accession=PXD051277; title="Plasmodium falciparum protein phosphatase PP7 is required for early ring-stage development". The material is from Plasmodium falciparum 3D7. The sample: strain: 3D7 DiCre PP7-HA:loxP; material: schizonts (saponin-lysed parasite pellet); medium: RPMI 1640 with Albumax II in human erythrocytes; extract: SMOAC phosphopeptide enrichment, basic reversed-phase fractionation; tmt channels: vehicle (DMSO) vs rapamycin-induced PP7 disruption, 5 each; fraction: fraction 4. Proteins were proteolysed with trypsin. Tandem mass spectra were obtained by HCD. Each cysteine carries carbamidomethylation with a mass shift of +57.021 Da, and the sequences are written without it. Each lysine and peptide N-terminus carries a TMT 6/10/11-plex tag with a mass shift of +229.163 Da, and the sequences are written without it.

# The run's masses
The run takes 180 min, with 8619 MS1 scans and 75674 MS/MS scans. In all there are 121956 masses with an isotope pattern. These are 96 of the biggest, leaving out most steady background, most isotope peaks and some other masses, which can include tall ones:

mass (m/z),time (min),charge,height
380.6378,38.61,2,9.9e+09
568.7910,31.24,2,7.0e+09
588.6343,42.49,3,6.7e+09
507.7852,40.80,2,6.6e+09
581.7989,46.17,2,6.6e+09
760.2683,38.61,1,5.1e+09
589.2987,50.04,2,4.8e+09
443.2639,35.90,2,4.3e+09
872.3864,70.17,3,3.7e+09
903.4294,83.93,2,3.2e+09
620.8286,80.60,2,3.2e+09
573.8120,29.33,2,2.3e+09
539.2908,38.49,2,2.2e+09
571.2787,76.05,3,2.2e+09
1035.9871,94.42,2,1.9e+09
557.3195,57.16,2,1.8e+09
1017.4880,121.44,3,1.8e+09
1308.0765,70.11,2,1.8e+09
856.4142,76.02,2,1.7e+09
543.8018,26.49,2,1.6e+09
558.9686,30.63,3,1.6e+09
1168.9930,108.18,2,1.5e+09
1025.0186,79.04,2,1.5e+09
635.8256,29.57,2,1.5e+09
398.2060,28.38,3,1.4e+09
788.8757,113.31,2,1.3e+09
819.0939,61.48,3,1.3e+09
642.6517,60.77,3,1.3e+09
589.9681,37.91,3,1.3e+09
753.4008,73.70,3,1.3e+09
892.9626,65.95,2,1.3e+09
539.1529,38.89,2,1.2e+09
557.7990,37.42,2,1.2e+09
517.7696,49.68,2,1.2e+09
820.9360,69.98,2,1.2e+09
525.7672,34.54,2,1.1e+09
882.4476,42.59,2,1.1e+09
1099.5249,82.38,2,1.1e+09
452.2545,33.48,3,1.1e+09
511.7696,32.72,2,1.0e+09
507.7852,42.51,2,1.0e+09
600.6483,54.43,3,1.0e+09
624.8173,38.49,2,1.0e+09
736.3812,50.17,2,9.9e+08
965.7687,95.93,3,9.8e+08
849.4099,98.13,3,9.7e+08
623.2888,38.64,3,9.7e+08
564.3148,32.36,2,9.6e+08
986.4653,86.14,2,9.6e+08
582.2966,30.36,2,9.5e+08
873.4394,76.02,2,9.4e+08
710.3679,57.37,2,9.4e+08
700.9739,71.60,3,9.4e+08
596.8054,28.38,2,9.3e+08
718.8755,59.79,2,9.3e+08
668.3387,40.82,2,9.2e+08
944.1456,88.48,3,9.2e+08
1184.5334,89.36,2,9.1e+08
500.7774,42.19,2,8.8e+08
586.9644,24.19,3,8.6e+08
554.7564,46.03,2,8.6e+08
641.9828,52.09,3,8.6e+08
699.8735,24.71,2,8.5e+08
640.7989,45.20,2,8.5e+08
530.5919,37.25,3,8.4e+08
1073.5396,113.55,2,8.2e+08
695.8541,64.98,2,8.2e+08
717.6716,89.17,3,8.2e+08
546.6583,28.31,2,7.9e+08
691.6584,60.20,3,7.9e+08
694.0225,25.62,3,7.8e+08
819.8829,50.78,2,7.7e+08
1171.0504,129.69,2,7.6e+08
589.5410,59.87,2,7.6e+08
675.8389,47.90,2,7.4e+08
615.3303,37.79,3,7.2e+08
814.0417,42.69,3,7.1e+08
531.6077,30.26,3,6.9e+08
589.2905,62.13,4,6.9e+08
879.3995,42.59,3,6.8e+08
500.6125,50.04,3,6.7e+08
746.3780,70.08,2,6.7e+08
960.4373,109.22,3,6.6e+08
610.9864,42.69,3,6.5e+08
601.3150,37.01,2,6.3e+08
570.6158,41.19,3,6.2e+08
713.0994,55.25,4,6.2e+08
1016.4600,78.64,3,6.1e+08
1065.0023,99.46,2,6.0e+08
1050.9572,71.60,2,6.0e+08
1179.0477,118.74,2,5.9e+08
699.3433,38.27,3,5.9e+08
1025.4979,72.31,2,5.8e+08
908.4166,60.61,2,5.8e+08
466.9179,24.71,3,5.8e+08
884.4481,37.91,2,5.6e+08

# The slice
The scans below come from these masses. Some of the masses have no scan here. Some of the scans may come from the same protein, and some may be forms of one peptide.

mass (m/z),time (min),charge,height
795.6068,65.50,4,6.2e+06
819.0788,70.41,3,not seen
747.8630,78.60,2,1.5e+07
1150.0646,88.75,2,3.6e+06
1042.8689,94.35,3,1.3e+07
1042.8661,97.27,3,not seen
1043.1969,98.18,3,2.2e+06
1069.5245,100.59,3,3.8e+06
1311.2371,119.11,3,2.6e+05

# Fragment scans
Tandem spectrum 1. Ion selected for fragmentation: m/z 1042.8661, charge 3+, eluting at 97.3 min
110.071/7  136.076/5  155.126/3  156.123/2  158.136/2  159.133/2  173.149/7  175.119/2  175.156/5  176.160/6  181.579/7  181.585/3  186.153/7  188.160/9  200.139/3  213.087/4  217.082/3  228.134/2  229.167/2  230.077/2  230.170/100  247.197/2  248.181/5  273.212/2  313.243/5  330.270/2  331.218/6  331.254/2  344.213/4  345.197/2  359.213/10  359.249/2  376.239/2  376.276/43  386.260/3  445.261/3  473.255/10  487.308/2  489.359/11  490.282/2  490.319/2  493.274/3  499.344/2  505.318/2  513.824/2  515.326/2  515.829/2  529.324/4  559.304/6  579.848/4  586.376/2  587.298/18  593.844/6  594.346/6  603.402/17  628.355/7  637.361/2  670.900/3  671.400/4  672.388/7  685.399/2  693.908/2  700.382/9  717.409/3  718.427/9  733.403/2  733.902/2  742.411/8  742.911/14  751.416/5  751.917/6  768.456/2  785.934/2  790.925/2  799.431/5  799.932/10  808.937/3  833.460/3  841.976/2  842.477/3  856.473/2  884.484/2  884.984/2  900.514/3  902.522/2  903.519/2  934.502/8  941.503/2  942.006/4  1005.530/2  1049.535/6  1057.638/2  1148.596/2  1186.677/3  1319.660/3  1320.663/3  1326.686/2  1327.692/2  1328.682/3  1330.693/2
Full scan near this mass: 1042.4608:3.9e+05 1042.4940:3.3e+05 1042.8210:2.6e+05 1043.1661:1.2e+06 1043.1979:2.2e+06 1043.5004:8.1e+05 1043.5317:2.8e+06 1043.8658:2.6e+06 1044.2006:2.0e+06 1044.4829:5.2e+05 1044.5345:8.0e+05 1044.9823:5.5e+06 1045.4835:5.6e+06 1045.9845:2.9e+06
Proposed sequence: ENNLKES[+79.9663]IDNLGNVDTDNNIK, very high
Annotated peaks:
m/z 376.276: y1
m/z 489.359: y2
m/z 603.402: y3
m/z 359.213: b1
m/z 473.255: b2
m/z 587.298: b3
m/z 700.382: b4
m/z 1057.638: b5
m/z 529.324: b5^2+
m/z 1186.677: b6
m/z 593.844: b6^2+
m/z 359.249: y1-NH3
m/z 586.376: y3-NH3
m/z 628.355: b7-H3PO4^2+
m/z 742.411: b9-H3PO4^2+
m/z 799.431: b10-H3PO4^2+
m/z 884.484: b12-H3PO4^2+
m/z 941.503: b13-H3PO4^2+
m/z 331.218: a1
m/z 445.261: a2
m/z 559.304: a3
m/z 672.388: a4
m/z 230.170: whole tag
m/z 594.346: b6^2+ isotope
m/z 884.984: b12-H3PO4^2+ isotope
m/z 942.006: b13-H3PO4^2+ isotope

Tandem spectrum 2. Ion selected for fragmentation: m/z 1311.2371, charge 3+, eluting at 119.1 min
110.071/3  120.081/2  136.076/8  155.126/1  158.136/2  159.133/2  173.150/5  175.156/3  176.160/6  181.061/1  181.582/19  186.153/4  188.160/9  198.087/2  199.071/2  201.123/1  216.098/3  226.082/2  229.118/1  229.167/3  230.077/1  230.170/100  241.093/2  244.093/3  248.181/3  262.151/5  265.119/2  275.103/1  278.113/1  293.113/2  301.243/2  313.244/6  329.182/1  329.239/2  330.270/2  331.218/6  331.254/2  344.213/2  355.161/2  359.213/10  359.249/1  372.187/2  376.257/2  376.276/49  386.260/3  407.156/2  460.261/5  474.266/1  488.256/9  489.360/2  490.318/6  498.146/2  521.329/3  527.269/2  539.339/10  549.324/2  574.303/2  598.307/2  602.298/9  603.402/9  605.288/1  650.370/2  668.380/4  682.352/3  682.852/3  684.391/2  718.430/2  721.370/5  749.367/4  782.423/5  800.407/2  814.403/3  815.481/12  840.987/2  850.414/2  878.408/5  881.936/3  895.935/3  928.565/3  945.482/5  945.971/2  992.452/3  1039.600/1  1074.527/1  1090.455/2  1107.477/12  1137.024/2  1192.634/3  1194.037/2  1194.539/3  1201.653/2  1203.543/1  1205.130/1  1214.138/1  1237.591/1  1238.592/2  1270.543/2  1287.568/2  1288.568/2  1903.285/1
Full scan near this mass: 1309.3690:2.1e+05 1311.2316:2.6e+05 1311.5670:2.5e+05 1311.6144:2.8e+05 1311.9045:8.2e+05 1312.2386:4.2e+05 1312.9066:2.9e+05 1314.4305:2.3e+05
Proposed sequence: not identified

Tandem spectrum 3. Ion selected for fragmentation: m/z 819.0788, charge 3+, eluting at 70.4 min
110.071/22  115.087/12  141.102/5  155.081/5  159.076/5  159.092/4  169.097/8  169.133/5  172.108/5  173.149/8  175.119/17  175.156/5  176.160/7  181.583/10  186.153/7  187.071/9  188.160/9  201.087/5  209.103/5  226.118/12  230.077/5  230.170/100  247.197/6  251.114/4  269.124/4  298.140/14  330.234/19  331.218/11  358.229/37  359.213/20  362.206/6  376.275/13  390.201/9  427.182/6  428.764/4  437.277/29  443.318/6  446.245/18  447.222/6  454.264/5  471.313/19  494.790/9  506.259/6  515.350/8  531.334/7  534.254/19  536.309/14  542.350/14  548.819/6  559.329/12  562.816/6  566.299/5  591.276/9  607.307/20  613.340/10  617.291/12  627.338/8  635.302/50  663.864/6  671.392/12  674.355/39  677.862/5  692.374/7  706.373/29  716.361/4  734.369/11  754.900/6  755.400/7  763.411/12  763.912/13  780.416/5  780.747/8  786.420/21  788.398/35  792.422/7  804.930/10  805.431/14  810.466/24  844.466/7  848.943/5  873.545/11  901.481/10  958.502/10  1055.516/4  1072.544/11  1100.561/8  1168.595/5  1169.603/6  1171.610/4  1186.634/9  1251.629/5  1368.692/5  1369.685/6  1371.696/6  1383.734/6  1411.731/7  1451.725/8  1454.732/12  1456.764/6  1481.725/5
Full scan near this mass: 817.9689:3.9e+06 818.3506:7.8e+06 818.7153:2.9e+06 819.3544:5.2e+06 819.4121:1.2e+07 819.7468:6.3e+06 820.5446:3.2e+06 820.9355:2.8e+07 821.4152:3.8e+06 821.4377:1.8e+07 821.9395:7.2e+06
Proposed sequence: ESIDNLGNVDT[+79.9663]DNNIKR, very high
Annotated peaks:
m/z 175.119: y1
m/z 873.545: y5
m/z 437.277: y5^2+
m/z 494.790: y6^2+
m/z 359.213: b1
m/z 446.245: b2
m/z 559.329: b3
m/z 674.355: b4
m/z 788.398: b5
m/z 901.481: b6
m/z 958.502: b7
m/z 1072.544: b8
m/z 1171.610: b9
m/z 515.350: y2-NH3
m/z 428.764: y5-NH3^2+
m/z 536.309: y7-H3PO4^2+
m/z 1186.634: y8-H3PO4
m/z 1456.764: y11-H3PO4
m/z 1055.516: b8-NH3
m/z 1369.685: b11-H3PO4
m/z 331.218: a1
m/z 531.334: a3
m/z 786.420: precursor-H3PO4^3+
m/z 230.170: whole tag

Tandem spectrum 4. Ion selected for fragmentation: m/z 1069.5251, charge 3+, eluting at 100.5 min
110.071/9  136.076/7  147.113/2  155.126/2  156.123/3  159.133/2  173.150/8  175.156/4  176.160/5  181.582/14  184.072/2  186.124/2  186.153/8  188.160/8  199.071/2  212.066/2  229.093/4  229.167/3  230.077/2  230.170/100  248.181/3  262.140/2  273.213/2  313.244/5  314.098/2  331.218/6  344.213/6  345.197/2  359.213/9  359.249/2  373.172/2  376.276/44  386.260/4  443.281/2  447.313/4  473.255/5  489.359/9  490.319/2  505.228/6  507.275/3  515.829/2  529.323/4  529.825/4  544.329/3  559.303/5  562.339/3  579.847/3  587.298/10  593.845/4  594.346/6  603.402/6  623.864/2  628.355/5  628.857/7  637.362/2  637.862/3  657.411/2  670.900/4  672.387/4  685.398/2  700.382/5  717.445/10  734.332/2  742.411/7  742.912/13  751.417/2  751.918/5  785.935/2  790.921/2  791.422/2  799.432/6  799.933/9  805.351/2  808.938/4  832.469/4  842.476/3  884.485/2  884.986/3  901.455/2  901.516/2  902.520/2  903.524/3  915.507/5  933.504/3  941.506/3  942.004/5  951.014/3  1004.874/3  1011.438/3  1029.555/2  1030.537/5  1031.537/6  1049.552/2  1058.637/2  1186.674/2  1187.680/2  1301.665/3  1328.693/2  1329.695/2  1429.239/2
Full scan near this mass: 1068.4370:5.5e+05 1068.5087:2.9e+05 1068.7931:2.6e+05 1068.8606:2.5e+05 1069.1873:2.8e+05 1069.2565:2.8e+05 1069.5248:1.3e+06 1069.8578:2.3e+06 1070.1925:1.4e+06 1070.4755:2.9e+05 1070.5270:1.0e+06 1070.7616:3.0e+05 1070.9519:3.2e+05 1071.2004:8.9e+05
Compared with scan 1, this peptide measures about 79.98 Da heavier. Recurring here: that scan's b3, b4, b5^2+, b6, b6^2+, y1, y2 and y3.
Proposed sequence: ENNLKES[+79.9663]IDNLGNVDT[+79.9663]DNNIK, very high
Annotated peaks:
m/z 376.276: y1
m/z 489.359: y2
m/z 603.402: y3
m/z 717.445: y4
m/z 832.469: y5
m/z 359.213: b1
m/z 473.255: b2
m/z 587.298: b3
m/z 700.382: b4
m/z 529.323: b5^2+
m/z 1186.674: b6
m/z 593.845: b6^2+
m/z 359.249: y1-NH3
m/z 915.507: y6-H3PO4
m/z 1030.537: y7-H3PO4
m/z 628.355: b7-H3PO4^2+
m/z 742.411: b9-H3PO4^2+
m/z 799.432: b10-H3PO4^2+
m/z 884.485: b12-H3PO4^2+
m/z 941.506: b13-H3PO4^2+
m/z 331.218: a1
m/z 559.303: a3
m/z 672.387: a4
m/z 230.170: whole tag
m/z 529.825: b5^2+ isotope
m/z 628.857: b7-H3PO4^2+ isotope
m/z 799.933: b10-H3PO4^2+ isotope
m/z 884.986: b12-H3PO4^2+ isotope
m/z 942.004: b13-H3PO4^2+ isotope
m/z 1031.537: y7-H3PO4 isotope
m/z 1187.680: b6 isotope

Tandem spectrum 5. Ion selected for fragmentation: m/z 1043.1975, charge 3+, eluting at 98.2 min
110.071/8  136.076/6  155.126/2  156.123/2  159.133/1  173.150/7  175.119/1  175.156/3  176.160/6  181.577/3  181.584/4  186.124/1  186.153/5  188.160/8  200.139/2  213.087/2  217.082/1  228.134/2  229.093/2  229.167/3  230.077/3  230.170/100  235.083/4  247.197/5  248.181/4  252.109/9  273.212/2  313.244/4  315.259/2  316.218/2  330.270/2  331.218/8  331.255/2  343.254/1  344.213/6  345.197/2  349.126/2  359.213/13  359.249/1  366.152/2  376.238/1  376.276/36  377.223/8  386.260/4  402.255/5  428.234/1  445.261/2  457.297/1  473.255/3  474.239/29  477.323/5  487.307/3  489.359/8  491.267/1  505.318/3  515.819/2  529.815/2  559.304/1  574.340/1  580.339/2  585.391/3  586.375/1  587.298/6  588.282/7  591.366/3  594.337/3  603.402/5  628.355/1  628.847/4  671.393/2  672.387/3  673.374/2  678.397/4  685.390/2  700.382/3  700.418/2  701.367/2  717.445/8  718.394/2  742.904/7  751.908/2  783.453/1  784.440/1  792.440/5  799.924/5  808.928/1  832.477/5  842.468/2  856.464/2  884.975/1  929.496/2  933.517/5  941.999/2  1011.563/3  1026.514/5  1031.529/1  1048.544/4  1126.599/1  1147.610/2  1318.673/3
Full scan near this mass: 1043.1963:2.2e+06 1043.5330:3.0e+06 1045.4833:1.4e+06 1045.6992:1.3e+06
Compared with scan 1, the neutral mass is about 0.99 Da heavier. The peaks in common include that scan's b1, y1, y2 and y3. Moved by the same mass, divided by the ion's charge: that scan's b2 to 474.239, b3 to 588.282, b4 to 701.367, b5^2+ to 529.815, b6^2+ to 594.337.
Proposed sequence: EN[+0.9840]NLKES[+79.9663]IDNLGNVDTDNNIK, moderate; alternatively ENN[+0.9840]LKES[+79.9663]IDNLGNVDTDNNIK, very low
Annotated peaks, assuming the first:
m/z 376.276: y1
m/z 489.359: y2
m/z 603.402: y3
m/z 717.445: y4
m/z 832.477: y5
m/z 933.517: y6
m/z 1048.544: y7
m/z 1147.610: y8
m/z 1318.673: y10
m/z 359.213: b1
m/z 474.239: b2
m/z 588.282: b3
m/z 701.367: b4
m/z 529.815: b5^2+
m/z 594.337: b6^2+
m/z 359.249: y1-NH3
m/z 585.391: y3-H2O
m/z 586.375: y3-NH3
m/z 700.418: y4-NH3
m/z 1031.529: y7-NH3
m/z 628.847: b7-H3PO4^2+
m/z 685.390: b8-H3PO4^2+
m/z 742.904: b9-H3PO4^2+
m/z 799.924: b10-H3PO4^2+
m/z 856.464: b11-H3PO4^2+
m/z 884.975: b12-H3PO4^2+
m/z 941.999: b13-H3PO4^2+
m/z 331.218: a1
m/z 673.374: a4
m/z 230.170: whole tag

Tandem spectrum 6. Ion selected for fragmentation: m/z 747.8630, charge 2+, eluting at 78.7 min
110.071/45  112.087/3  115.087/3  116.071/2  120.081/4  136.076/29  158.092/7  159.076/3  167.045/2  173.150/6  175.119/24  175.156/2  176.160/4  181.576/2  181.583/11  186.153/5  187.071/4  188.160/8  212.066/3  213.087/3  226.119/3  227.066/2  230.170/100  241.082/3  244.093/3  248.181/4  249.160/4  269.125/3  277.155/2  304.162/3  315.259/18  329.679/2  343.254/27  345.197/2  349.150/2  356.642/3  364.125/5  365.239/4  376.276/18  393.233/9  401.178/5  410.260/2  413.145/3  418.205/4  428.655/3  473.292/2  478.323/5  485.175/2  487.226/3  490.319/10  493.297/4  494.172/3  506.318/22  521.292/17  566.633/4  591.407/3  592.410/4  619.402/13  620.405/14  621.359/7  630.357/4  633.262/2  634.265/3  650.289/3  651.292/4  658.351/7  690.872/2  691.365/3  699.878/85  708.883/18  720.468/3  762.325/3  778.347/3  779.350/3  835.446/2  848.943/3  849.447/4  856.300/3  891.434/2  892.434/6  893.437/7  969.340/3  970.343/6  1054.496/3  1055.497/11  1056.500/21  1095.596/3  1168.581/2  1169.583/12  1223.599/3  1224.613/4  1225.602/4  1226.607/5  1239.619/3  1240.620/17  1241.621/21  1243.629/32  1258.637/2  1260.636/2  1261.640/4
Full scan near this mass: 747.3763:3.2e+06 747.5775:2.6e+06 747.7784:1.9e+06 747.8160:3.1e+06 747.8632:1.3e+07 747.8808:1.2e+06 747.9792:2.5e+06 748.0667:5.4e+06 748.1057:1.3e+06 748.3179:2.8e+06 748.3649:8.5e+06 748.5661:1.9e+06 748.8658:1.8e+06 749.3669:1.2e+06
Proposed sequence: LYIQYS[+79.9663]NER, very high
Annotated peaks:
m/z 175.119: y1
m/z 304.162: y2
m/z 418.205: y3
m/z 343.254: b1
m/z 506.318: b2
m/z 619.402: b3
m/z 158.092: y1-NH3
m/z 401.178: y3-NH3
m/z 487.226: y4-H3PO4
m/z 650.289: y5-H3PO4
m/z 778.347: y6-H3PO4
m/z 891.434: y7-H3PO4
m/z 1054.496: y8-H3PO4
m/z 315.259: a1
m/z 478.323: a2
m/z 591.407: a3
m/z 112.087: immonium R-NH3
m/z 136.076: immonium Y
m/z 230.170: whole tag

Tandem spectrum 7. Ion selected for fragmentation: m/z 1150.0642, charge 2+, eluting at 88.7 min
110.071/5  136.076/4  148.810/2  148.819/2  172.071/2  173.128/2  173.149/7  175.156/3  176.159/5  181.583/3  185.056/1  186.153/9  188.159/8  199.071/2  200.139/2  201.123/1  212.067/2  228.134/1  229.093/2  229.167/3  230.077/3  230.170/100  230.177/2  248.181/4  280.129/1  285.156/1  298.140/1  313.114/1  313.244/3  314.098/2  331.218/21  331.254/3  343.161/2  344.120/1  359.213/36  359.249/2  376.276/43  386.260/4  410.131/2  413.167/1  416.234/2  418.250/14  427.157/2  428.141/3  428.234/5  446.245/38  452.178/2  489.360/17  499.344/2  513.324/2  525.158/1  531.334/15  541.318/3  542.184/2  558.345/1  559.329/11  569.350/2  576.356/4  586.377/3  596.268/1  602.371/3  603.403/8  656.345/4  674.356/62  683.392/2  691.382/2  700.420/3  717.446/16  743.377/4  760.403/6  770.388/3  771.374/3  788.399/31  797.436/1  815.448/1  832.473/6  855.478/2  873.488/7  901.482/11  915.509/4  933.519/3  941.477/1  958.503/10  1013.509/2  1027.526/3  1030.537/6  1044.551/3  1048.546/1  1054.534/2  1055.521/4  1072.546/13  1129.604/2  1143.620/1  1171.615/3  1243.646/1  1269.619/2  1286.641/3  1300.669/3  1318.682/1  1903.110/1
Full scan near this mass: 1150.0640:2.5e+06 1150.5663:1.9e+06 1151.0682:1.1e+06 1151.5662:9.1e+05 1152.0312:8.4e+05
Compared with scan 3, this peptide measures about 156.10 Da lighter. Recurring here: that scan's b2, b3, b4, b5, b6, b7, b8 and b9. Shifted by that mass: that scan's y5 to 717.446 (y4 here).
Proposed sequence: ESIDNLGNVDT[+79.9663]DNNIK, very high
Annotated peaks:
m/z 376.276: y1
m/z 489.360: y2
m/z 603.403: y3
m/z 717.446: y4
m/z 832.473: y5
m/z 359.213: b1
m/z 446.245: b2
m/z 559.329: b3
m/z 674.356: b4
m/z 788.399: b5
m/z 901.482: b6
m/z 958.503: b7
m/z 1072.546: b8
m/z 1171.615: b9
m/z 1286.641: b10
m/z 359.249: y1-NH3
m/z 586.377: y3-NH3
m/z 700.420: y4-NH3
m/z 815.448: y5-NH3
m/z 915.509: y6-H3PO4
m/z 1030.537: y7-H3PO4
m/z 1129.604: y8-H3PO4
m/z 1243.646: y9-H3PO4
m/z 1300.669: y10-H3PO4
m/z 428.234: b2-H2O
m/z 541.318: b3-H2O
m/z 656.345: b4-H2O
m/z 770.388: b5-H2O
m/z 771.374: b5-NH3
m/z 941.477: b7-NH3
m/z 1054.534: b8-H2O
m/z 1055.521: b8-NH3
m/z 1269.619: b10-NH3
m/z 331.218: a1
m/z 418.250: a2
m/z 531.334: a3
m/z 760.403: a5
m/z 873.488: a6
m/z 1044.551: a8
m/z 1143.620: a9
m/z 172.071: internal-GN
m/z 173.128: internal-SI-CO
m/z 200.139: internal-NL-CO
m/z 201.123: internal-SI
m/z 228.134: internal-NL
m/z 229.093: internal-NN
m/z 230.077: internal-DN
m/z 285.156: internal-NLG
m/z 343.161: internal-IDN
m/z 344.120: internal-DNN
m/z 230.170: whole tag

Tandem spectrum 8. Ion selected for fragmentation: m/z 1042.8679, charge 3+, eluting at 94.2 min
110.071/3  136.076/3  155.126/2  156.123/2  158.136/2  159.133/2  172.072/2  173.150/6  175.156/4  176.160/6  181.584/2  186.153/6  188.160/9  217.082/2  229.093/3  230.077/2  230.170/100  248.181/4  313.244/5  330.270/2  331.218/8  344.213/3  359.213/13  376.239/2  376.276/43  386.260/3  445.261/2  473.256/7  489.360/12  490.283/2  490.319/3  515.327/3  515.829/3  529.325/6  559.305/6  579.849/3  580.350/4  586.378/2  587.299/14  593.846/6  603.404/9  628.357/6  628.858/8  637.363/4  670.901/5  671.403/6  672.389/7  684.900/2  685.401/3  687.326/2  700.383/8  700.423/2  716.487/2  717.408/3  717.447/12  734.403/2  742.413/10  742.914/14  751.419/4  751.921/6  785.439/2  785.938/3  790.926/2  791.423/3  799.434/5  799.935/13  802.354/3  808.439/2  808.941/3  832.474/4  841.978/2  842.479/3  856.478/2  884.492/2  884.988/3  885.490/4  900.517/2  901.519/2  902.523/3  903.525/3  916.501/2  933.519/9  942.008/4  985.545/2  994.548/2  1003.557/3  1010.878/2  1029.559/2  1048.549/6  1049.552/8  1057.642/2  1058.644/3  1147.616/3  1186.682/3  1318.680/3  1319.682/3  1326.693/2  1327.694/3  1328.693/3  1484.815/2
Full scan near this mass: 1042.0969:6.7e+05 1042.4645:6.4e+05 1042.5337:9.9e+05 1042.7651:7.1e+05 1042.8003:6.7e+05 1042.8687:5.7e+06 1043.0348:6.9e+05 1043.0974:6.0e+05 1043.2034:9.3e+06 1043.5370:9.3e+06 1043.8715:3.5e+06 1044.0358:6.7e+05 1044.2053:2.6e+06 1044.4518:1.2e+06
The same precursor as scan 1, but 3 min earlier. The peaks in common include scan 1's b4, b5, b5^2+, b6, b6^2+, y1, y2 and y3.
Proposed sequence: ENNLKES[+79.9663]IDNLGNVDTDNNIK, very high
Annotated peaks:
m/z 376.276: y1
m/z 489.360: y2
m/z 603.404: y3
m/z 717.447: y4
m/z 832.474: y5
m/z 933.519: y6
m/z 1048.549: y7
m/z 1147.616: y8
m/z 1318.680: y10
m/z 359.213: b1
m/z 473.256: b2
m/z 587.299: b3
m/z 700.383: b4
m/z 1057.642: b5
m/z 529.325: b5^2+
m/z 1186.682: b6
m/z 593.846: b6^2+
m/z 586.378: y3-NH3
m/z 700.423: y4-NH3
m/z 916.501: y6-NH3
m/z 628.357: b7-H3PO4^2+
m/z 684.900: b8-H3PO4^2+
m/z 742.413: b9-H3PO4^2+
m/z 799.434: b10-H3PO4^2+
m/z 884.492: b12-H3PO4^2+
m/z 331.218: a1
m/z 445.261: a2
m/z 559.305: a3
m/z 672.389: a4
m/z 230.170: whole tag
m/z 628.858: b7-H3PO4^2+ isotope
m/z 685.401: b8-H3PO4^2+ isotope
m/z 742.914: b9-H3PO4^2+ isotope
m/z 884.988: b12-H3PO4^2+ isotope
m/z 885.490: b12-H3PO4^2+ 2nd isotope
m/z 1049.552: y7 isotope
m/z 1058.644: b5 isotope
m/z 1319.682: y10 isotope

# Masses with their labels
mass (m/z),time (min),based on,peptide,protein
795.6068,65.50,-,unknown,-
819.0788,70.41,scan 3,ESIDNLGNVDT[+79.9663]DNNIKR,histone acetyltransferase (Q8IB67)
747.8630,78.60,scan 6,LYIQYS[+79.9663]NER,Translation initiation factor eIF2B subunit delta (Q8IJQ6)
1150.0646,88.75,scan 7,ESIDNLGNVDT[+79.9663]DNNIK,histone acetyltransferase (Q8IB67)
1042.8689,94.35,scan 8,ENNLKES[+79.9663]IDNLGNVDTDNNIK,histone acetyltransferase (Q8IB67)
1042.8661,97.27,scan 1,ENNLKES[+79.9663]IDNLGNVDTDNNIK,histone acetyltransferase (Q8IB67)
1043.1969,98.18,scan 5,EN[+0.9840]NLKES[+79.9663]IDNLGNVDTDNNIK (uncertain),histone acetyltransferase (Q8IB67)
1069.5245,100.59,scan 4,ENNLKES[+79.9663]IDNLGNVDT[+79.9663]DNNIK,histone acetyltransferase (Q8IB67)
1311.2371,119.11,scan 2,unknown,-

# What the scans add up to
- Scans 1, 3, 4, 5, 7 and 8: 3 peptides of histone acetyltransferase (PF3D7_0823300, Q8IB67). These scans cover residues 943-964 of its 1465 residues.